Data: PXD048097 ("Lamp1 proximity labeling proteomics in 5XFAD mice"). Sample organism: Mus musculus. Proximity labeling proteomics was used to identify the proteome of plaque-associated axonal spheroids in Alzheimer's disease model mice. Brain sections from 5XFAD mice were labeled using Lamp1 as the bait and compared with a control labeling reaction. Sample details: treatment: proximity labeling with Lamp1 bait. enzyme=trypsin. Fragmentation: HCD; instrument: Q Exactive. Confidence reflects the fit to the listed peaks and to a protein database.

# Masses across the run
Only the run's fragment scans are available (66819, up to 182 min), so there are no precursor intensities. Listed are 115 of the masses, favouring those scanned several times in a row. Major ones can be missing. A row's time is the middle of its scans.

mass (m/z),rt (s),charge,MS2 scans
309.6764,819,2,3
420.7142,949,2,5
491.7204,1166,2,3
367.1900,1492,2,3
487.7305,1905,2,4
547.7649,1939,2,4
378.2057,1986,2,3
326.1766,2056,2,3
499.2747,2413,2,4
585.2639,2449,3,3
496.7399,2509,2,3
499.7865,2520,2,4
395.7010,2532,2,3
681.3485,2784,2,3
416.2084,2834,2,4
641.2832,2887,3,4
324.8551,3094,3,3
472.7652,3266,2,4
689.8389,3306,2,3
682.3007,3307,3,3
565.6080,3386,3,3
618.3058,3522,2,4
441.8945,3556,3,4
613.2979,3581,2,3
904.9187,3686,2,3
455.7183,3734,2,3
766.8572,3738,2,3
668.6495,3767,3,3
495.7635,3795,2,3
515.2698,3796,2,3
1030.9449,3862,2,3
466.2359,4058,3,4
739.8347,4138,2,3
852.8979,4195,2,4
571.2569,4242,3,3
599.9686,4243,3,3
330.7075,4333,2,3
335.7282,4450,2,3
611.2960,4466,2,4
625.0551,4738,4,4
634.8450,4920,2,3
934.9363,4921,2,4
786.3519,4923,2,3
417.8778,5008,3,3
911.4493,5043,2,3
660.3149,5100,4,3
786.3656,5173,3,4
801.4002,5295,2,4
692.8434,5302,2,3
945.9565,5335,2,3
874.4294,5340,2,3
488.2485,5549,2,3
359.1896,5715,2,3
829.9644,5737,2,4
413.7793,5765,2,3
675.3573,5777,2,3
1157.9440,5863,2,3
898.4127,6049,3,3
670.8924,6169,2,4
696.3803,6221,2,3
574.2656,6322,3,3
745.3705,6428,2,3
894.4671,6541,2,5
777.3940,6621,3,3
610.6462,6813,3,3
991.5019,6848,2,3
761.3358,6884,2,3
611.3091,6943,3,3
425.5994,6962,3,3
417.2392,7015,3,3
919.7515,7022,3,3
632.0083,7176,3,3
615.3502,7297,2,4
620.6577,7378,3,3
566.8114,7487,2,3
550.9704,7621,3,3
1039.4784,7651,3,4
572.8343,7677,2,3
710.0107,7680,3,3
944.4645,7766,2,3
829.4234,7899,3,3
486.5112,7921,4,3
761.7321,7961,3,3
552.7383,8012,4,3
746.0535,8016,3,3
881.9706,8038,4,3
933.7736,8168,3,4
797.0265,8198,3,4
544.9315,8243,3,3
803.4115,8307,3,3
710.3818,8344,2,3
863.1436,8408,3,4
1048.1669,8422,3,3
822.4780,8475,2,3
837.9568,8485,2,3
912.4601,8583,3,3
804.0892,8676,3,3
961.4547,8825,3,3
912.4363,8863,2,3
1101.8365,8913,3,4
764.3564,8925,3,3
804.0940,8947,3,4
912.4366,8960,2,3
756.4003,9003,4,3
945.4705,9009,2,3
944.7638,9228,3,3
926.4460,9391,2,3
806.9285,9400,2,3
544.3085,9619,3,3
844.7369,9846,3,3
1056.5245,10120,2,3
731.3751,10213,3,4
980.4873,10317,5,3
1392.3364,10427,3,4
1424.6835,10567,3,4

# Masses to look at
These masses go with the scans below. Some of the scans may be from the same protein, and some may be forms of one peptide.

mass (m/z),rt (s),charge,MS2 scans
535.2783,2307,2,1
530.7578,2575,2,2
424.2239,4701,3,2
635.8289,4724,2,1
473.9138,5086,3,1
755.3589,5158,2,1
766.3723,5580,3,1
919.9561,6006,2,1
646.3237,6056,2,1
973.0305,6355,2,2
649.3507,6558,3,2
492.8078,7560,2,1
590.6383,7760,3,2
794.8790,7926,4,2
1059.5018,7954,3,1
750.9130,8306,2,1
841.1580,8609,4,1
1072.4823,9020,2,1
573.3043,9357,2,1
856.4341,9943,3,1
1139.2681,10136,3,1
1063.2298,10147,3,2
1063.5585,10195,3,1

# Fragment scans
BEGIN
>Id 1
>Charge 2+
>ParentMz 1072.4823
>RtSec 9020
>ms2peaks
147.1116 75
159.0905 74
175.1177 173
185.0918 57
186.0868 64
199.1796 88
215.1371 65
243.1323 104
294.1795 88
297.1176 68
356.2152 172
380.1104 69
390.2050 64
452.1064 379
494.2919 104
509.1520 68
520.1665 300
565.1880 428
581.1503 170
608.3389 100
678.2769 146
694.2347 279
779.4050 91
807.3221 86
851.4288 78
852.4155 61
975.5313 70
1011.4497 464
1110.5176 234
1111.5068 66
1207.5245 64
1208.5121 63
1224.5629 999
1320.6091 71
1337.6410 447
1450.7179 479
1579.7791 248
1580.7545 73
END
Assigned peaks: {"y10": 1224.5629, "y12": 1450.7179, "y8": 1011.4497, "y11": 1337.6410, "b5": 565.1880, "b4": 452.1064, "b6": 694.2347, "y13": 1579.7791, "y9": 1110.5176, "internal LEL": 356.2152, "internal LE": 243.1323, "y4": 494.2919, "y5": 608.3389, "y2": 294.1795, "b7": 807.3221, "y7": 851.4288, "y1": 147.1116, "y11-NH3": 1320.6091, "internal C(+47.98)DL": 380.1104, "internal C(+47.98)DLE": 509.1520, "internal LE-CO": 215.1371, "y10-NH3": 1207.5245, "b2": 186.0868}
Call: GQC(+47.98)DLELINVC(+57.02)NENSLFK
Estimated confidence: 90%
From: Clathrin heavy chain 1 (Cltc, Q68FD5)

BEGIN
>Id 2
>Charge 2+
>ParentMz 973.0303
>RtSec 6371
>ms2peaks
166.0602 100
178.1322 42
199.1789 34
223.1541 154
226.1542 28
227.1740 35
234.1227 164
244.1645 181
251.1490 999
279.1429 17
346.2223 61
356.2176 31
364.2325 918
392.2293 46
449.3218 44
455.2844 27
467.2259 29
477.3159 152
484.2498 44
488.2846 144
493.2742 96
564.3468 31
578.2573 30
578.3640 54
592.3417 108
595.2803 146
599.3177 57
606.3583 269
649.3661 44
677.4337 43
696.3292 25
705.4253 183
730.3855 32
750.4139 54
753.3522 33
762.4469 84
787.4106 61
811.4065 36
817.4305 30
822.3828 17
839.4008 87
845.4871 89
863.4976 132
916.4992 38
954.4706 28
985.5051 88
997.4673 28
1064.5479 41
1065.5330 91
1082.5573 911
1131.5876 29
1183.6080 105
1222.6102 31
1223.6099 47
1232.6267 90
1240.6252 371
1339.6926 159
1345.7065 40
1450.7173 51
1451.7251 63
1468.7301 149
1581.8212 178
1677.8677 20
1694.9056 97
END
Assigned peaks: {"b2": 251.1490, "b3": 364.2325, "y10": 1082.5573, "y12": 1240.6252, "b5": 606.3583, "b6": 705.4253, "y2": 244.1645, "y15": 1581.8212, "y13": 1339.6926, "a2": 223.1541, "b4": 477.3159, "y14": 1468.7301, "internal PPTGNQ": 595.2803, "y4": 488.2846, "b8": 863.4976, "y11": 1183.6080, "y16": 1694.9056, "internal HIIE": 493.2742, "y10-NH3": 1065.5330, "b8-H2O": 845.4871, "y9": 985.5051, "b7": 762.4469, "y14-H2O isotope": 1451.7251, "b3-H2O": 346.2223, "y7": 787.4106, "y5-NH3": 599.3177, "a5": 578.3640, "y14-H2O": 1450.7173, "y12-NH3": 1223.6099, "a4": 449.3218, "y9-H2O++": 484.2498, "a6": 677.4337, "y10-H2O": 1064.5479, "internal II": 227.1740, "internal II-CO": 199.1789, "y6": 730.3855, "internal IIE": 356.2176, "y12-H2O": 1222.6102, "internal PPTGN": 467.2259, "y2-H2O": 226.1542, "internal IIEV": 455.2844, "y16-NH3": 1677.8677}
Call: LHIIEVGTPPTGNQPFPK
Estimated confidence: 99%
From: Clathrin heavy chain 1 (Cltc, Q68FD5)

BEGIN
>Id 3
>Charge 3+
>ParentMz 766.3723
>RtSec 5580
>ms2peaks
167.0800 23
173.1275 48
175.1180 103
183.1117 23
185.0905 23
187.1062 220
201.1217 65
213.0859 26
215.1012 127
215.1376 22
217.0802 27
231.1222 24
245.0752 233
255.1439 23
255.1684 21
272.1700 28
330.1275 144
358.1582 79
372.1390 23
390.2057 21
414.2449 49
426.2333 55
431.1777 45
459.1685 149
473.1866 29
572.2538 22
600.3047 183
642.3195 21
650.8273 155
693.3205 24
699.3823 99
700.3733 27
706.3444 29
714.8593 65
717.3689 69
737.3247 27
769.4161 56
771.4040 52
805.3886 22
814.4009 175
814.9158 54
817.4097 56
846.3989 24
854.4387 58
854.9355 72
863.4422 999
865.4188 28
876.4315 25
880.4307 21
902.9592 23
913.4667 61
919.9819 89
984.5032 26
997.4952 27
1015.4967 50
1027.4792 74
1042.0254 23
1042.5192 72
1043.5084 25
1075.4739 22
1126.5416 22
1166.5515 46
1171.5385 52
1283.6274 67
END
Assigned peaks: {"y6": 600.3047, "y8": 814.4009, "y1": 175.1180, "y7": 699.3823, "internal VEE": 358.1582, "b9": 1027.4792, "y10": 1042.5192, "y9": 913.4667, "y15++": 817.4097, "y11": 1171.5385, "y4": 414.2449, "internal EEVD": 473.1866, "y2": 272.1700, "b8-H2O": 846.3989, "y2-NH3": 255.1439, "b10": 1126.5416}
Call: KHPDADSLYVEEVDVGEAAPR
Estimated confidence: 99%
From: Aminoacyl tRNA synthase complex-interacting multifunctional protein 1 (Aimp1, P31230)

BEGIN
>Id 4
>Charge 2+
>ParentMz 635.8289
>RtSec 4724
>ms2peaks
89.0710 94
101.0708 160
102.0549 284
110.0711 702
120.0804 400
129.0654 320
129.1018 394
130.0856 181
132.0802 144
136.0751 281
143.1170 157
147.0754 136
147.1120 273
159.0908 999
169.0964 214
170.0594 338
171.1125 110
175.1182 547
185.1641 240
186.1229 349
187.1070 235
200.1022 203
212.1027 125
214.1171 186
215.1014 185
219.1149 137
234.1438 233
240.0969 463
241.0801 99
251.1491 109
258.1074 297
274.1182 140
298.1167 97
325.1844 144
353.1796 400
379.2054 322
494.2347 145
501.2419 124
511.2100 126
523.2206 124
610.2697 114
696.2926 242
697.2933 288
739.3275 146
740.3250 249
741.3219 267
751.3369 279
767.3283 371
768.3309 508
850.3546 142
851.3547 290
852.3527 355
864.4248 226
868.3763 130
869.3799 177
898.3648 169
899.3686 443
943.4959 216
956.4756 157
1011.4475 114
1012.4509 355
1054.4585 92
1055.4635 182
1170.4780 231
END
Assigned peaks: {"imm H": 110.0711, "y1": 175.1182, "y6": 751.3369, "y7": 864.4248, "a2": 143.1170, "y8++": 501.2419, "y4": 523.2206, "b2": 171.1125}
Call: LGVHILDTC(+57.02)SR
Estimated confidence: 85%
From: Metabotropic glutamate receptor 3 (Grm3, Q9QYS2)

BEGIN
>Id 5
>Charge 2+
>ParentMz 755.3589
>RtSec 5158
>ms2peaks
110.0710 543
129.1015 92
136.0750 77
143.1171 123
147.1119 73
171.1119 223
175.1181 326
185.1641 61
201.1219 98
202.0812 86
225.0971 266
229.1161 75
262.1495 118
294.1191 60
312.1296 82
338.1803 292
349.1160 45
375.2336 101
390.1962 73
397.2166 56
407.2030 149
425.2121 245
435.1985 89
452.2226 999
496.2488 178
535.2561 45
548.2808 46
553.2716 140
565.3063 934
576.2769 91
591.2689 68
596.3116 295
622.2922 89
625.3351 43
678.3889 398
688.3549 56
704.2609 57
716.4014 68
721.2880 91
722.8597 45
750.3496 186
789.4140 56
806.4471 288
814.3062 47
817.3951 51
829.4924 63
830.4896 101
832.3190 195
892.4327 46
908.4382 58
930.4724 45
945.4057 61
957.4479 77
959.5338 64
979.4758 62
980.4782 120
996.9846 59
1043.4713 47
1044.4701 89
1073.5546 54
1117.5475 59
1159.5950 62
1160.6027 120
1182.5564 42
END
Assigned peaks: {"y3": 452.2226, "y4": 565.3063, "imm H": 110.0710, "y5": 678.3889, "y1": 175.1181, "y2": 338.1803, "y6": 806.4471, "b2": 225.0971, "b4": 425.2121, "b8": 832.3190, "b5": 496.2488, "b4-H2O": 407.2030, "b6": 553.2716, "internal SL": 201.1219, "y3-NH3": 435.1985, "b3": 312.1296, "imm Y": 136.0750, "y7": 957.4479, "b9": 945.4057, "b3-H2O": 294.1191, "b7": 704.2609, "y6-NH3": 789.4140, "a4": 397.2166, "b8-H2O": 814.3062, "y4-NH3": 548.2808, "b6-H2O": 535.2561}
Call: HSSLAGC(+47.98)QIINYR
Estimated confidence: 90%
From: Clathrin heavy chain 1 (Cltc, Q68FD5)

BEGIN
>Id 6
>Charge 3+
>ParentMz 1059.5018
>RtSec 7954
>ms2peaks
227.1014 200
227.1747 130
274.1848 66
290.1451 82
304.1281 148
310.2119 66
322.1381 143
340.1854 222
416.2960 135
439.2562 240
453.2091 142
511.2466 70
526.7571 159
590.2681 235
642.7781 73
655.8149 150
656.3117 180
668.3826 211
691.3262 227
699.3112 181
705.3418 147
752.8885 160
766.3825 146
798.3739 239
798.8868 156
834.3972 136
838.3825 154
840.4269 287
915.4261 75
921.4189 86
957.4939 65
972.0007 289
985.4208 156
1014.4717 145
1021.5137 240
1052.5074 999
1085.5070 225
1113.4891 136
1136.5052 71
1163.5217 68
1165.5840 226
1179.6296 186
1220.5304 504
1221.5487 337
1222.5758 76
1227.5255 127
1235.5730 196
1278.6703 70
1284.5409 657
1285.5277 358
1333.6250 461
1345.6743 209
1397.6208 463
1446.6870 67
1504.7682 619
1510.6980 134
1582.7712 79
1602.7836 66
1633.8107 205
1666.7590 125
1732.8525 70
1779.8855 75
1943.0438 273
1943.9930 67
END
Assigned peaks: {"y10": 1284.5409, "y11": 1397.6208, "y11-CH4SO": 1333.6250, "b14++": 798.3739, "y4": 590.2681, "y5": 691.3262, "b9": 1085.5070, "y11++": 699.3112, "b11++ isotope": 656.3117, "y7": 985.4208, "y6": 838.3825, "b11++": 655.8149, "b12++": 705.3418, "b8": 1014.4717, "y3": 453.2091, "y8": 1113.4891, "y12": 1510.6980, "b2": 227.1747, "y9": 1227.5255, "y7-CH4SO": 921.4189, "y2": 290.1451, "b16": 1779.8855, "y10++": 642.7781, "internal PQVAD": 511.2466, "y9-CH4SO": 1163.5217}
Call: LLEM(+31.99)NLMHAPQVADAILGNQM(+15.99)FTHYDR
Estimated confidence: 45%
Other possibilities: LLEMNLM(+31.99)HAPQVADAILGNQM(+15.99)FTHYDR - 40%
From: Clathrin heavy chain 1 (Cltc, Q68FD5)

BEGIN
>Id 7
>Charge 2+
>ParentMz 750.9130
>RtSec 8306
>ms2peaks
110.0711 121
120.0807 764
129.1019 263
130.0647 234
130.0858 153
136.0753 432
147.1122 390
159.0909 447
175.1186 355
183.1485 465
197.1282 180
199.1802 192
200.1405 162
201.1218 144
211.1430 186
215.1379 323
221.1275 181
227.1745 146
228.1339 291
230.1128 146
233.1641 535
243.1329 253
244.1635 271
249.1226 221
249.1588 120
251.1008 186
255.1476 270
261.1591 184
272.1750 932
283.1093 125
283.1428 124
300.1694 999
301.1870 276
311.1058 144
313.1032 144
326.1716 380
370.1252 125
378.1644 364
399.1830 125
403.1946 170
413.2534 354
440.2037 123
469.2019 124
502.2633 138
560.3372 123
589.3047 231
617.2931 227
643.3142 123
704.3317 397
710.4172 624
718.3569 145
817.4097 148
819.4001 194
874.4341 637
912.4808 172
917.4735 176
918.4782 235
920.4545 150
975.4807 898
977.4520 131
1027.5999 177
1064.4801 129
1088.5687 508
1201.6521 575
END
Assigned peaks: {"b2": 300.1694, "a2": 272.1750, "y9": 975.4807, "y8": 874.4341, "y11": 1201.6521, "y10": 1088.5687, "imm W": 159.0909, "y6": 704.3317, "y1": 175.1186, "b3": 413.2534, "y5": 617.2931, "y7": 817.4097}
Call: WLLLTGISAQQN(+0.98)R
Estimated confidence: 70%
Other possibilities: WLLLTGISAQQ(+0.98)NR - 15%; WLLLTGISAQ(+0.98)QNR - 10%
From: Clathrin heavy chain 1 (Cltc, Q68FD5)

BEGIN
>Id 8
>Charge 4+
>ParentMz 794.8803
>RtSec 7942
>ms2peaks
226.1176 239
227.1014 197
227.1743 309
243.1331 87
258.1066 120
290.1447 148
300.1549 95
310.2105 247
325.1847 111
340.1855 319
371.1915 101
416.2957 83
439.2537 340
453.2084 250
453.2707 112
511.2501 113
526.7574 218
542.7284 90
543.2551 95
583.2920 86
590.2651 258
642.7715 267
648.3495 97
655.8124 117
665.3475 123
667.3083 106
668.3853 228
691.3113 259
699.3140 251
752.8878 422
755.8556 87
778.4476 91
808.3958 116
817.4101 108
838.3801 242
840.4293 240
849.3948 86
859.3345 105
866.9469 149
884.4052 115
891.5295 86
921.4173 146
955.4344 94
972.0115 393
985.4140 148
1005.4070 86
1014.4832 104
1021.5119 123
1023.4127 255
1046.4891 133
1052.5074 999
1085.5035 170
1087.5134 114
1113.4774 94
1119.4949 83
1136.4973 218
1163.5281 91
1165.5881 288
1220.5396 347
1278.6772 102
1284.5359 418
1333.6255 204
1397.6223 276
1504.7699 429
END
Assigned peaks: {"y10": 1284.5359, "y10-CH4SO": 1220.5396, "b2": 227.1743, "y11": 1397.6223, "y10++": 642.7715, "y5": 691.3113, "y4": 590.2651, "y11++": 699.3140, "y3": 453.2084, "y6": 838.3801, "y11-CH4SO": 1333.6255, "b9": 1085.5035, "y7": 985.4140, "y2": 290.1447, "y7-CH4SO": 921.4173, "y18++": 1046.4891, "internal ADA": 258.1066, "b11++": 655.8124, "y15++": 884.4052, "internal PQVAD": 511.2501, "internal PQV": 325.1847, "internal ADAI": 371.1915, "b9++": 543.2551, "internal DAI": 300.1549, "y8": 1113.4774, "y12++": 755.8556, "b5-H2O": 583.2920}
Call: LLEMNLM(+31.99)HAPQVADAILGNQM(+15.99)FTHYDR
Estimated confidence: 55%
Other possibilities: LLEM(+31.99)NLMHAPQVADAILGNQM(+15.99)FTHYDR - 30%
From: Clathrin heavy chain 1 (Cltc, Q68FD5)

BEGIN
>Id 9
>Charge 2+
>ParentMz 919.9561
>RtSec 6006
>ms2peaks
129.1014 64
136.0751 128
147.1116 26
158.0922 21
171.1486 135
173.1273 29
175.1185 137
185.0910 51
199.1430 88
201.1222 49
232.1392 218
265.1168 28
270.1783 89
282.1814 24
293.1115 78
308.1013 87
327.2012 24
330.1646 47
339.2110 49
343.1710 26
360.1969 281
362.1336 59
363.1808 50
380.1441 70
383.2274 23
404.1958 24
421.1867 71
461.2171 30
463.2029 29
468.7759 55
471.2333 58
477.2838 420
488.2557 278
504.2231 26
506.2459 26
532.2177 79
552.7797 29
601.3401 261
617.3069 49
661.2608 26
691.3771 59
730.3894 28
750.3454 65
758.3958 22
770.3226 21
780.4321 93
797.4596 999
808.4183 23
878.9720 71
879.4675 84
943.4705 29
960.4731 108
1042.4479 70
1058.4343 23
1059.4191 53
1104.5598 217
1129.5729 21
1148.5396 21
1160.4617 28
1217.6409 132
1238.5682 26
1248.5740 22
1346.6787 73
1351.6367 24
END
Assigned peaks: {"y7": 797.4596, "y8++": 477.2838, "y3": 360.1969, "y4": 488.2557, "y5": 601.3401, "y2": 232.1392, "y9": 1104.5598, "y1": 175.1185, "y10": 1217.6409, "imm Y": 136.0751, "y7-NH3": 780.4321, "internal C(+47.98)R": 308.1013, "b2": 293.1115, "y11": 1346.6787, "internal LC(+47.98)R": 421.1867, "b8": 1042.4479, "b3": 380.1441, "b3-H2O": 362.1336, "y4-NH3": 471.2333, "internal SL": 201.1222, "internal ESL": 330.1646, "y9++": 552.7797, "internal SL-CO": 173.1273, "a2": 265.1168, "y12++": 730.3894, "y3-NH3": 343.1710, "b10": 1238.5682, "internal C(+47.98)RPV": 504.2231, "y1-NH3": 158.0922}
Call: YESLELC(+47.98)RPVLQQGR
Estimated confidence: 90%
From: Clathrin heavy chain 1 (Cltc, Q68FD5)

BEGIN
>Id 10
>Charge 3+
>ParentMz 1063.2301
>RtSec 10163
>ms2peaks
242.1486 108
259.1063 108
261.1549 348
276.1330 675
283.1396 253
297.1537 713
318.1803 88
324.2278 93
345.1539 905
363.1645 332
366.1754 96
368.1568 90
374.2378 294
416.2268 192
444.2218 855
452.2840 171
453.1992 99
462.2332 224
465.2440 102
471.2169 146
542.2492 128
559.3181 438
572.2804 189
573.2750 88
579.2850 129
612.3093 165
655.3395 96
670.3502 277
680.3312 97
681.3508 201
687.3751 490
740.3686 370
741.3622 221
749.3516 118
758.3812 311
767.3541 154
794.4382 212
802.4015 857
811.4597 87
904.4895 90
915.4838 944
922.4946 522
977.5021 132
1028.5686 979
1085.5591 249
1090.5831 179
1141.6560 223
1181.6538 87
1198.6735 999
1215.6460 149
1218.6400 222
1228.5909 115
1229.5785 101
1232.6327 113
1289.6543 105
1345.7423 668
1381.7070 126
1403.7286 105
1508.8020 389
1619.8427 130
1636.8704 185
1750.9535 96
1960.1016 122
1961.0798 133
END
Assigned peaks: {"y11": 1198.6735, "y9": 1028.5686, "y8": 915.4838, "b3-H2O": 345.1539, "y7": 802.4015, "b4-H2O": 444.2218, "internal PAQ": 297.1537, "b2": 276.1330, "y12": 1345.7423, "y6": 687.3751, "y5": 559.3181, "y13": 1508.8020, "b7-H2O": 740.3686, "y2": 261.1549, "b3": 363.1645, "b7": 758.3812, "y3": 374.2378, "y6-NH3": 670.3502, "internal QPG": 283.1396, "b4": 462.2332, "y10": 1141.6560, "y14": 1636.8704, "internal PLLQ": 452.2840, "b6-H2O": 612.3093, "y22++": 1215.6460, "internal PGQTS": 471.2169, "y14-NH3": 1619.8427, "internal PAQPGQ": 579.2850, "b12": 1228.5909, "internal LQ": 242.1486, "b2-NH3": 259.1063, "internal PLL": 324.2278, "internal YFG": 368.1568, "internal FGI": 318.1803, "y11-NH3": 1181.6538}
Call: FQSVPAQPGQTSPLLQYFGILLDQGQLNK
Estimated confidence: 99%
From: Clathrin heavy chain 1 (Cltc, Q68FD5)

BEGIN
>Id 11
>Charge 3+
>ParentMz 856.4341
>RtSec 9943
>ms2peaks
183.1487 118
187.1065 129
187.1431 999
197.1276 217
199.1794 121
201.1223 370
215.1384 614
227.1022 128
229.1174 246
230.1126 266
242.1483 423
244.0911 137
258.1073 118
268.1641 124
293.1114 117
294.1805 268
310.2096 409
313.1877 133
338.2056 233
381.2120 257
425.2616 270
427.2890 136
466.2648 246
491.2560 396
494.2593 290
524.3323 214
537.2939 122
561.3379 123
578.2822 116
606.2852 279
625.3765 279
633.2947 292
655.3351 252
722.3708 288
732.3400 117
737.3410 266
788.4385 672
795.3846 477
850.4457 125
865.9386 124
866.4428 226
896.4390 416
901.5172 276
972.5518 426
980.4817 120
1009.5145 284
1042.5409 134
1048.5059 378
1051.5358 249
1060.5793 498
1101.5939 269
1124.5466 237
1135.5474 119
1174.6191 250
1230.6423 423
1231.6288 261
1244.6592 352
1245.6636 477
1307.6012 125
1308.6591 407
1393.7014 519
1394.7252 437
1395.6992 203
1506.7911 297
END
Assigned peaks: {"a2": 187.1431, "y6": 788.4385, "b2": 215.1384, "y11": 1393.7014, "y8": 972.5518, "y10": 1230.6423, "y12": 1506.7911, "y5": 625.3765, "y7": 901.5172, "y3": 425.2616, "y9": 1101.5939, "b2-H2O": 197.1276, "y4": 524.3323, "y5++": 313.1877}
Call: TLTQEEVEMLYEEALYTVLHR
Estimated confidence: 90%
From: BAI1-associated protein 3 (Baiap3, Q80TT2)

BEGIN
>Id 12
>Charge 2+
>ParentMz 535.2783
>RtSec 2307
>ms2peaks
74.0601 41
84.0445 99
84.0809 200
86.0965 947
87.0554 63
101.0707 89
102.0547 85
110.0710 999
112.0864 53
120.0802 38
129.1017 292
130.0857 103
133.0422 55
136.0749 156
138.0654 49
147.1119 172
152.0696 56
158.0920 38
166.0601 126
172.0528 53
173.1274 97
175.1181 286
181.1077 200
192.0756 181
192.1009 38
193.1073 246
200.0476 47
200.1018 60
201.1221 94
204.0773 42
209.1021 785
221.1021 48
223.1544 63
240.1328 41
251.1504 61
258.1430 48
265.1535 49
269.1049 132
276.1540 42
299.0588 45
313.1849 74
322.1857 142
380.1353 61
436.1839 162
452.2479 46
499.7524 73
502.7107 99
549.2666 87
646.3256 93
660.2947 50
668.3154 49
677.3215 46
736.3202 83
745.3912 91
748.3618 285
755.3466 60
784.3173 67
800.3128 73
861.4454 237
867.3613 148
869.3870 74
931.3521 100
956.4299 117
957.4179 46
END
Assigned peaks: {"imm H": 110.0710, "imm L/I": 86.0965, "b2": 209.1021, "y1-H2O": 129.1017, "y6": 748.3618, "y7": 861.4454, "a2": 181.1077, "imm K-NH3": 84.0809, "y1": 147.1119, "y3": 436.1839, "b3": 322.1857, "y1-NH3": 130.0857, "imm E-H2O": 84.0445, "imm Q": 101.0707, "y4": 549.2666, "imm E": 102.0547, "internal IAQ": 313.1849, "y8++": 499.7524, "internal HI-CO": 223.1544, "internal HI": 251.1504, "internal AQ": 200.1018, "imm C(cam)": 133.0422, "y5-NH3": 660.2947, "y2-H2O": 258.1430, "y5": 677.3215, "y2": 276.1540}
Call: AHIAQLC(+57.02)EK
Estimated confidence: 99%
From: Clathrin heavy chain 1 (Cltc, Q68FD5)

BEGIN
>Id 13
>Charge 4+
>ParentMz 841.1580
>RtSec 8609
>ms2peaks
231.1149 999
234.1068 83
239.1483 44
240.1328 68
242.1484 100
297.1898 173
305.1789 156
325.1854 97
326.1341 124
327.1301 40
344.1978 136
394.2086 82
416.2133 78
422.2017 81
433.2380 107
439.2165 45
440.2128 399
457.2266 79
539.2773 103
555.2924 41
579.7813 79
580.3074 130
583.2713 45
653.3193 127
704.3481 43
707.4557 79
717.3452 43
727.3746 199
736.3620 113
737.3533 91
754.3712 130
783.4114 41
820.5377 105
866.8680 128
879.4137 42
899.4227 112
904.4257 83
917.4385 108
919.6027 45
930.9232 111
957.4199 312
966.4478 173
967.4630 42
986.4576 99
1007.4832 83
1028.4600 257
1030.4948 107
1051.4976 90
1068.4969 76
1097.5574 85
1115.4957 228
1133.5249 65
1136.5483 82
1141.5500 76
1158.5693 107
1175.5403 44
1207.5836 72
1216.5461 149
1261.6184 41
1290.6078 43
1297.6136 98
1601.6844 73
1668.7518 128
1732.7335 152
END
Assigned peaks: {"b2": 231.1149, "internal PGGID": 440.2128, "y8": 957.4199, "y9": 1028.4600, "y10": 1115.4957, "y6": 727.3746, "y3": 305.1789, "y16": 1732.7335, "y11": 1216.5461, "b3": 344.1978, "y5": 580.3074, "y16++": 866.8680, "y17++": 930.9232, "b22-H2O++": 1158.5693, "y4": 433.2380, "internal PGGIDV": 539.2773, "internal LQ": 242.1484, "internal IPGG": 325.1854, "y19++": 1051.4976, "b11": 1097.5574, "y4-NH3": 416.2133, "b6": 555.2924, "b8": 783.4114}
Call: MVIPGGIDVNTYLQKPSQGM(+15.99)TSADDFFQGTK
Estimated confidence: 99%
From: Dihydropyrimidinase-related protein 1 (Crmp1, P97427)

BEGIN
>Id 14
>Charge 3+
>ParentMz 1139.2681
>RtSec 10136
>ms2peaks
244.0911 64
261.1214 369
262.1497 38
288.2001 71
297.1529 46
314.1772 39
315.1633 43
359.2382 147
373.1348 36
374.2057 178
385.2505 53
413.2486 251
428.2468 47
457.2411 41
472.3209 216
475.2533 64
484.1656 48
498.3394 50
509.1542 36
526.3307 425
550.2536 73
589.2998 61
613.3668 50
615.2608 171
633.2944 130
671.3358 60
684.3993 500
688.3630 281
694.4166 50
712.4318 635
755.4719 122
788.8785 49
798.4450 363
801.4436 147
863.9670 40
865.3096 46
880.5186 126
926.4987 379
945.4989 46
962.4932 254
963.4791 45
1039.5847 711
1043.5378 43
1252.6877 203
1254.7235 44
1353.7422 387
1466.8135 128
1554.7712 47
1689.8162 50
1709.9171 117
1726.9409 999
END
Assigned peaks: {"y15": 1726.9409, "y9": 1039.5847, "b7": 712.4318, "y6": 684.3993, "b5": 526.3307, "y12": 1353.7422, "y8": 926.4987, "internal PY": 261.1214, "y7": 798.4450, "internal PYITNV": 688.3630, "b9": 962.4932, "b4": 413.2486, "y4": 472.3209, "y11": 1252.6877, "internal IPY": 374.2057, "y3": 359.2382, "y13": 1466.8135, "y15-NH3": 1709.9171, "y2": 288.2001, "internal PYIT": 475.2533, "internal EN": 244.0911, "a4": 385.2505, "b15": 1689.8162, "b6": 613.3668, "b7-H2O": 694.4166, "a5": 498.3394, "b14++": 788.8785, "internal QVLS": 428.2468, "b3-NH3": 297.1529, "internal TNV": 315.1633, "y15++": 863.9670, "b3": 314.1772, "internal EEN": 373.1348, "internal C(+47.98)VEE": 509.1542}
Call: KGQVLSVC(+47.98)VEEENIIPYITNVLQNPDLALR
Estimated confidence: 85%
From: Clathrin heavy chain 1 (Cltc, Q68FD5)

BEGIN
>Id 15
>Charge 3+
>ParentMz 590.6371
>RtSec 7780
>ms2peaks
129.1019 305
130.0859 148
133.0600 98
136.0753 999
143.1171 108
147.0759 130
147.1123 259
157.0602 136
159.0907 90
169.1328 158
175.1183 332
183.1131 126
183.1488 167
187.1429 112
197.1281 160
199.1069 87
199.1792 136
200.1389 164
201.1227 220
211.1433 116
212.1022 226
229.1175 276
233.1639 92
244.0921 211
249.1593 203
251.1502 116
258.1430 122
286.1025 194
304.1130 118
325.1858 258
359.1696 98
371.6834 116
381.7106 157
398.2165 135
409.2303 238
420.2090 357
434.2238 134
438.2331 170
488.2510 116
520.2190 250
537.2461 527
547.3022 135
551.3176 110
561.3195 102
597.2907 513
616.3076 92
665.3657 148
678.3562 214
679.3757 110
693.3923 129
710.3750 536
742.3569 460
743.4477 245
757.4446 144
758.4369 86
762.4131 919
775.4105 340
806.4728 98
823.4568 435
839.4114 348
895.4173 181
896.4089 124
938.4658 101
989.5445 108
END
Assigned peaks: {"imm Y": 136.0753, "y6": 762.4131, "b4": 537.2461, "y1-H2O": 129.1019, "y1": 147.1123, "internal NLP": 325.1858, "b4-NH3": 520.2190, "b7": 895.4173, "y3": 438.2331, "y6++": 381.7106, "y5": 665.3657, "y1-NH3": 130.0859, "y2-NH3": 258.1430, "internal PNLY": 488.2510, "y4": 551.3176, "y8": 989.5445, "internal NPF": 359.1696, "internal PNLYQ": 616.3076}
Call: KFM(+15.99)NPFNLPNLYQK
Estimated confidence: 99%
From: Stress-induced-phosphoprotein 1 (Stip1, Q60864)
Looks chimeric with: SSEMGIENVILGMPHR/3 at m/z 590.63, with y1 175.1183, b3 304.1130, y3 409.2303, y5 597.2907, y6 710.3750, y7 823.4568

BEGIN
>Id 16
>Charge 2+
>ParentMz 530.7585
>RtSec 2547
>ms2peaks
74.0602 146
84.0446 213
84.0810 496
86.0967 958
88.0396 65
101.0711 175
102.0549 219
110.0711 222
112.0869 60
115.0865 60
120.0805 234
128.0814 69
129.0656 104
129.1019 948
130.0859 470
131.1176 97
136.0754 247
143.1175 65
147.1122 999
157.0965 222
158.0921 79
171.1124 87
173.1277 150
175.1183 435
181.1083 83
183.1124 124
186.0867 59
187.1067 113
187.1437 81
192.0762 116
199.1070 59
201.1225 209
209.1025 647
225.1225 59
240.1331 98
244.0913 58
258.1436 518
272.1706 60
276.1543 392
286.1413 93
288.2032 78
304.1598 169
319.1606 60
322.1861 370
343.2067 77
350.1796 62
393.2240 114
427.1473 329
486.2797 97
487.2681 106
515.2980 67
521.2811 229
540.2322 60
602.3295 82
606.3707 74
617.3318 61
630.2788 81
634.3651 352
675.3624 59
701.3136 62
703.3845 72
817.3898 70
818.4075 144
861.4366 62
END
Compared with scan 12, this peptide measures about 9.04 Da lighter. Shared peaks include scan 12's b2, b3, y1 and y2. Moved by the same mass: scan 12's y3 to 427.1473, y4 to 540.2322.
Assigned peaks: {"y1": 147.1122, "imm L/I": 86.0967, "y1-H2O": 129.1019, "b2": 209.1025, "y2-H2O": 258.1436, "imm K-NH3": 84.0810, "y1-NH3": 130.0859, "y2": 276.1543, "b3": 322.1861, "b6": 634.3651, "y3": 427.1473, "b5": 521.2811, "imm H": 110.0711, "imm E": 102.0549, "imm E-H2O": 84.0446, "imm Q": 101.0711, "b4": 393.2240, "a2": 181.1083, "a6": 606.3707, "y4": 540.2322}
Call: AHIAQLC(+47.98)EK
Estimated confidence: 90%
From: Clathrin heavy chain 1 (Cltc, Q68FD5)

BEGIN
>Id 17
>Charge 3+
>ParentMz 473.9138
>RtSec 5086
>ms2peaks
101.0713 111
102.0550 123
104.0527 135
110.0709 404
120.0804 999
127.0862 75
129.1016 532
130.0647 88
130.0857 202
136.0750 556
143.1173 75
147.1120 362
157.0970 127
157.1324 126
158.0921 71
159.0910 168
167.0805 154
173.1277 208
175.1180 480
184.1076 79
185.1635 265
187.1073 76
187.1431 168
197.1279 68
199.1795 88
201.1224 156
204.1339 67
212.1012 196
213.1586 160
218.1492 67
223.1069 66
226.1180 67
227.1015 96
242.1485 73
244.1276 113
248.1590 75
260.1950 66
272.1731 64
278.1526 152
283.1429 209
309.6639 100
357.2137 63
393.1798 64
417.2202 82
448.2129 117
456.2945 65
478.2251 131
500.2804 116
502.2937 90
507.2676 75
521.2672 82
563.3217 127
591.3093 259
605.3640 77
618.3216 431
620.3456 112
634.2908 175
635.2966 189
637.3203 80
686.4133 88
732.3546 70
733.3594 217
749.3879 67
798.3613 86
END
Assigned peaks: {"imm Y": 136.0750, "y1-H2O": 129.1016, "y5": 618.3216, "y1": 147.1120, "b5": 591.3093, "y1-NH3": 130.0857, "imm W": 159.0910, "b4": 478.2251, "b2": 244.1276, "y5++": 309.6639, "b2-NH3": 227.1015, "y4": 521.2672, "y2": 248.1590, "y9++": 507.2676, "y6": 732.3546, "b2-H2O": 226.1180}
Call: KDYALPNPSWTK
Estimated confidence: 99%
From: Acyl-coenzyme A thioesterase THEM4 (Them4, Q3UUI3)

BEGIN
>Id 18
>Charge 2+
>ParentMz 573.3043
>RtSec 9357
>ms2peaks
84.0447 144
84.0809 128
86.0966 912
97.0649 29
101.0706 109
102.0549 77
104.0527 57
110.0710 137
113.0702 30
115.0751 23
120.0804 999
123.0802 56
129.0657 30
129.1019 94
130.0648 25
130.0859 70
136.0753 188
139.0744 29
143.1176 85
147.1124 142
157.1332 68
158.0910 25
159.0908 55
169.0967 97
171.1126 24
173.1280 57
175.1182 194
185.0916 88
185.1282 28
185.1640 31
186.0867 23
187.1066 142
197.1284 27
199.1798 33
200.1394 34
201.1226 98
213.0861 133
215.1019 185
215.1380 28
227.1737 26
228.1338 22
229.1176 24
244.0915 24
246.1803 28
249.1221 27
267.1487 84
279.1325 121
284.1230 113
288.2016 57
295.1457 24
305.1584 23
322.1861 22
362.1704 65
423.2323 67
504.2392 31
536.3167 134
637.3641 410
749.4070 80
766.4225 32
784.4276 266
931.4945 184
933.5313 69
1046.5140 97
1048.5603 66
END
Assigned peaks: {"imm F": 120.0804, "imm L/I": 86.0966, "y5": 637.3641, "y6": 784.4276, "y1": 175.1182, "b2": 215.1019, "y7": 931.4945, "a2": 187.1066, "y4": 536.3167, "y3": 423.2323, "b3": 362.1704, "y6-H2O": 766.4225, "internal TL": 215.1380, "internal FT": 249.1221, "internal TL-H2O": 197.1284, "y1-NH3": 158.0910, "y2-NH3": 305.1584, "y2": 322.1861}
Call: VDFFTLTFR
Estimated confidence: 99%
From: BAI1-associated protein 3 (Baiap3, Q80TT2)

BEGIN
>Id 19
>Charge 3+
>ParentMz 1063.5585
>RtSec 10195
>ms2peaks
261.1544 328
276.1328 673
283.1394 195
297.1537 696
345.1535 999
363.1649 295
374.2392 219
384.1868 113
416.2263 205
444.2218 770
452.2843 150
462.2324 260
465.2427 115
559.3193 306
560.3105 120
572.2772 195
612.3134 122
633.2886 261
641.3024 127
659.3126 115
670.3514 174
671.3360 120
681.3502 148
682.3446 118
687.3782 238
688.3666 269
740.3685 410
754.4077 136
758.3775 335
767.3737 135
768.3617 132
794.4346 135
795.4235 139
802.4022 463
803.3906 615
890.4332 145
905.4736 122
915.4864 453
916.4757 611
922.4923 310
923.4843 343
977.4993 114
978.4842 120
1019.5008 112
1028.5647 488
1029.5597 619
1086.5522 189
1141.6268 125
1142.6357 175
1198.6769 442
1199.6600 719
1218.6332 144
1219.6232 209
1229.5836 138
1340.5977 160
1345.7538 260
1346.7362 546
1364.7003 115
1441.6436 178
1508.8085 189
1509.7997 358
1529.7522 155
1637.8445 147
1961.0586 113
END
Assigned peaks: {"b3-H2O": 345.1535, "b4-H2O": 444.2218, "y11": 1199.6600, "internal PAQ": 297.1537, "b2": 276.1328, "y9": 1029.5597, "y7": 803.3906, "y8": 916.4757, "y12": 1346.7362, "b7-H2O": 740.3685, "y13": 1509.7997, "b7": 758.3775, "y2": 261.1544, "y5": 559.3193, "b3": 363.1649, "y6": 688.3666, "b4": 462.2324, "y3": 374.2392, "internal QPG": 283.1394, "y10": 1142.6357, "internal PLLQ": 452.2843, "y14": 1637.8445, "b6-H2O": 612.3134, "y6-NH3": 671.3360, "y17": 1961.0586, "internal PGQT": 384.1868}
Call: FQSVPAQPGQTSPLLQYFGILLDQ(+0.98)GQLNK
Estimated confidence: 50%
Other possibilities: FQSVPAQPGQTSPLLQYFGILLDQGQ(+0.98)LNK - 25%
From: Clathrin heavy chain 1 (Cltc, Q68FD5), if the peptide is right

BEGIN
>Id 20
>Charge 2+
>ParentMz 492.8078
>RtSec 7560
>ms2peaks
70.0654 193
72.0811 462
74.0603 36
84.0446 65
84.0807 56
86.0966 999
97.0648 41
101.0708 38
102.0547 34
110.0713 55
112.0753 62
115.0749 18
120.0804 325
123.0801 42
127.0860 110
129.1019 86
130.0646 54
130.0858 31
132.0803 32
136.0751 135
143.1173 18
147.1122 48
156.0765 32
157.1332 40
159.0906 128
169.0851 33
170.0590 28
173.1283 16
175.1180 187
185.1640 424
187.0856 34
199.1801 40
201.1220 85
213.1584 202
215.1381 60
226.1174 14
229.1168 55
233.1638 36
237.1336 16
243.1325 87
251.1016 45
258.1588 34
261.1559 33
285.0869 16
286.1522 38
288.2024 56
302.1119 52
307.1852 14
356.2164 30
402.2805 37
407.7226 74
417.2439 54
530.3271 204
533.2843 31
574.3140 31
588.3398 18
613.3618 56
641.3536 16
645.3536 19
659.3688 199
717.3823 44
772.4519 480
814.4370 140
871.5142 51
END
Assigned peaks: {"imm L/I": 86.0966, "y6": 772.4519, "imm V": 72.0811, "a2": 185.1640, "y4": 530.3271, "b2": 213.1584, "y5": 659.3688, "y1": 175.1180, "internal IE": 243.1325, "imm E-H2O": 84.0446, "internal IE-CO": 215.1381, "y3": 417.2439, "y7": 871.5142, "y2-H2O": 286.1522, "imm E": 102.0547, "internal IEL": 356.2164, "y5-H2O": 641.3536}
Call: LVIELLER
Estimated confidence: 99%
From: RB1-inducible coiled-coil protein 1 (Rb1cc1, Q9ESK9)
Looks chimeric with: VWDLFPEADKVR/3 at m/z 492.26, with y3 402.2805, y5 588.3398, y6 717.3823, y7 814.4370

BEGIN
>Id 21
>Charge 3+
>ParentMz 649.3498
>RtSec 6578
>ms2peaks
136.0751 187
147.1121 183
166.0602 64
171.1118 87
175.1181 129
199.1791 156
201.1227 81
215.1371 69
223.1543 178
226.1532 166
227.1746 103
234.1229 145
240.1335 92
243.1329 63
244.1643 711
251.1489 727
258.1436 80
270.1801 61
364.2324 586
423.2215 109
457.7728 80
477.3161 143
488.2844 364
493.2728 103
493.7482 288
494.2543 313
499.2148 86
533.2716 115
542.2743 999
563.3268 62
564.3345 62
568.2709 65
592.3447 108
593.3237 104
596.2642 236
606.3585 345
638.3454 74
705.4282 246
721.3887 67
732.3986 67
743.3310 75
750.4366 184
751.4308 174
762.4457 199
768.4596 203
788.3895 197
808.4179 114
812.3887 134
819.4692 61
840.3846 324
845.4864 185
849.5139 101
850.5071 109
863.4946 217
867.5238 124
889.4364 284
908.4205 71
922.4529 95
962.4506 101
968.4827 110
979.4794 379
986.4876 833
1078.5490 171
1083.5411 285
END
Relative to scan 2, the neutral mass is about 0.98 Da heavier. The peaks in common include scan 2's b3, b4, b5, b6, b7, b8, y2 and y4. Moved by the same mass: scan 2's y7 to 788.3895, y9 to 986.4876, y10 to 1083.5411.
Assigned peaks: {"y10++": 542.2743, "y9": 986.4876, "b2": 251.1489, "y2": 244.1643, "b3": 364.2324, "y4": 488.2844, "b5": 606.3585, "y9++ isotope": 494.2543, "y9++": 493.7482, "y10": 1083.5411, "y8": 889.4364, "b6": 705.4282, "internal PPTGN(+0.98)Q": 596.2642, "b8": 863.4946, "b7": 762.4457, "y7": 788.3895, "b8-H2O": 845.4864, "y1": 147.1121, "a2": 223.1543, "y2-H2O": 226.1532, "internal II-CO": 199.1791, "b4": 477.3161, "y10-H2O++": 533.2716, "y9-H2O": 968.4827, "internal II": 227.1746, "internal HIIE": 493.2728, "internal VGT-H2O": 240.1335, "internal PTGN(+0.98)Q": 499.2148, "internal VGT": 258.1436, "internal IE-CO": 215.1371, "internal IE": 243.1329}
Call: LHIIEVGTPPTGN(+0.98)QPFPK
Estimated confidence: 55%
Other possibilities: LHIIEVGTPPTGNQ(+0.98)PFPK - 45%
From: Clathrin heavy chain 1 (Cltc, Q68FD5)

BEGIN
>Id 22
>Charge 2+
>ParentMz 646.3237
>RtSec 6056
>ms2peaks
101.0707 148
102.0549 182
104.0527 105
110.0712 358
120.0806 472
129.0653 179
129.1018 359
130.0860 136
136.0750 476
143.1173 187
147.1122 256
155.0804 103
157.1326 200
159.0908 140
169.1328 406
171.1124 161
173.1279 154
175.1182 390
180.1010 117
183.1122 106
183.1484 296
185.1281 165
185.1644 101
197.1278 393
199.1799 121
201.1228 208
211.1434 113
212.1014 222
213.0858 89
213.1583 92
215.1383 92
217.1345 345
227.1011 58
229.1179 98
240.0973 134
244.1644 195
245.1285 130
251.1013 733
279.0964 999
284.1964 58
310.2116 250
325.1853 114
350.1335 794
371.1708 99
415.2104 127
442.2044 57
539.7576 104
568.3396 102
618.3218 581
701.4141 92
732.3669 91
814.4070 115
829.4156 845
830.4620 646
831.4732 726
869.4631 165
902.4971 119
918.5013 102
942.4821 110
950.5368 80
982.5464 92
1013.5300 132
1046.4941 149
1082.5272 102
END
Compared with scan 17, this peptide measures about 128.09 Da lighter. Recurring here: scan 17's y1, y5 and y6. Shifted by that mass: scan 17's b4 to 350.1335 (b3 here).
Assigned peaks: {"b2": 279.0964, "y7": 829.4156, "b3": 350.1335, "a2": 251.1013, "y5": 618.3218, "imm Y": 136.0750, "y1-H2O": 129.1018, "y1": 147.1122, "imm W": 159.0908, "y1-NH3": 130.0860, "y9": 1013.5300, "y7++": 415.2104, "internal LPN": 325.1853, "internal PSW": 371.1708, "y6": 732.3669}
Call: DYALPNPSWTK
Estimated confidence: 90%
From: Acyl-coenzyme A thioesterase THEM4 (Them4, Q3UUI3)

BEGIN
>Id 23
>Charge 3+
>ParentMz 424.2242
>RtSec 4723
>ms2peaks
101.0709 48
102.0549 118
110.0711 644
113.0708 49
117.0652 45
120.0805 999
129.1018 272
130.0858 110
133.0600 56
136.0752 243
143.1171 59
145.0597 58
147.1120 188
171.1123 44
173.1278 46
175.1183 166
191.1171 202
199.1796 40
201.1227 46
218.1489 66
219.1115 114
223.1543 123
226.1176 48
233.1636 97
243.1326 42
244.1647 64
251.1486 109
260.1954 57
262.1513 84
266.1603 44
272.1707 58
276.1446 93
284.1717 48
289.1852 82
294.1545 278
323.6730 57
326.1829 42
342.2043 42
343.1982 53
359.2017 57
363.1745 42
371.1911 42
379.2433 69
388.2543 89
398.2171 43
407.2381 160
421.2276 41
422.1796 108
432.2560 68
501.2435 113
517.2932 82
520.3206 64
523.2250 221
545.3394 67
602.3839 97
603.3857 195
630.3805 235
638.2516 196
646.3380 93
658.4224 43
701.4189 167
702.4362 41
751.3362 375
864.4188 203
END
The same neutral mass as scan 4, in a different charge state and at about the same time. Recurring here: that scan's b2, y1, y4, y6, y7 and y8++.
Assigned peaks: {"imm H": 110.0711, "y6": 751.3362, "internal GVH": 294.1545, "y4": 523.2250, "y7": 864.4188, "y5": 638.2516, "y1": 175.1183, "b4": 407.2381, "y8++": 501.2435, "y3": 422.1796, "y2": 262.1513, "a4": 379.2433, "b5": 520.3206, "a2": 143.1171, "b2": 171.1123}
Call: LGVHILDTC(+57.02)SR
Estimated confidence: 99%
From: Metabotropic glutamate receptor 3 (Grm3, Q9QYS2)

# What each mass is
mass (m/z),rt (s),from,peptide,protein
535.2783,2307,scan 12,AHIAQLC(+57.02)EK,Cltc
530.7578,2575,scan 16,AHIAQLC(+47.98)EK,Cltc
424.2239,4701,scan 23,LGVHILDTC(+57.02)SR,Grm3
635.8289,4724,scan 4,LGVHILDTC(+57.02)SR,Grm3
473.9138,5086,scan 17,KDYALPNPSWTK,Them4
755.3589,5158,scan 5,HSSLAGC(+47.98)QIINYR,Cltc
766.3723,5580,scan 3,KHPDADSLYVEEVDVGEAAPR,Aimp1
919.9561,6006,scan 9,YESLELC(+47.98)RPVLQQGR,Cltc
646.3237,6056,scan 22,DYALPNPSWTK,Them4
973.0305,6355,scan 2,LHIIEVGTPPTGNQPFPK,Cltc
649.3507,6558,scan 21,LHIIEVGTPPTGN(+0.98)QPFPK (site uncertain),Cltc
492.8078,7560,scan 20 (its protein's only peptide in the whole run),LVIELLER,Rb1cc1 (rests on one peptide)
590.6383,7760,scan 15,KFM(+15.99)NPFNLPNLYQK,Stip1
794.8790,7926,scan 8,LLEMNLM(+31.99)HAPQVADAILGNQM(+15.99)FTHYDR (site uncertain),Cltc
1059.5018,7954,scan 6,LLEM(+31.99)NLMHAPQVADAILGNQM(+15.99)FTHYDR (site uncertain),Cltc
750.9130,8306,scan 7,WLLLTGISAQQN(+0.98)R (site uncertain),Cltc
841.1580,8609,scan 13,MVIPGGIDVNTYLQKPSQGM(+15.99)TSADDFFQGTK,Crmp1
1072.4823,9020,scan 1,GQC(+47.98)DLELINVC(+57.02)NENSLFK,Cltc
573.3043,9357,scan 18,VDFFTLTFR,Baiap3
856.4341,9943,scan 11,TLTQEEVEMLYEEALYTVLHR,Baiap3
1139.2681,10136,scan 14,KGQVLSVC(+47.98)VEEENIIPYITNVLQNPDLALR,Cltc
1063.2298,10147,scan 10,FQSVPAQPGQTSPLLQYFGILLDQGQLNK,Cltc
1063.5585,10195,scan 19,FQSVPAQPGQTSPLLQYFGILLDQ(+0.98)GQLNK (only a guess),"Cltc, if the peptide is right"

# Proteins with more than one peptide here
- Scans 1, 2, 5, 6, 7, 8, 9, 10, 12, 14, 16 and 21: 9 peptides of Clathrin heavy chain 1 (Cltc, Q68FD5). These scans cover residues 145-157, 164-176, 228-245, 321-350, 401-444, 584-619 and 924-941 of its 1675 residues. Scan 19 may belong here too.
- Scans 11 and 18: 2 peptides of BAI1-associated protein 3 (Baiap3, Q80TT2). These scans cover residues 93-113 and 588-596 of its 1150 residues.
- Scans 17 and 22: 2 peptides of Acyl-coenzyme A thioesterase THEM4 (Them4, Q3UUI3). These scans cover residues 35-46 of its 230 residues.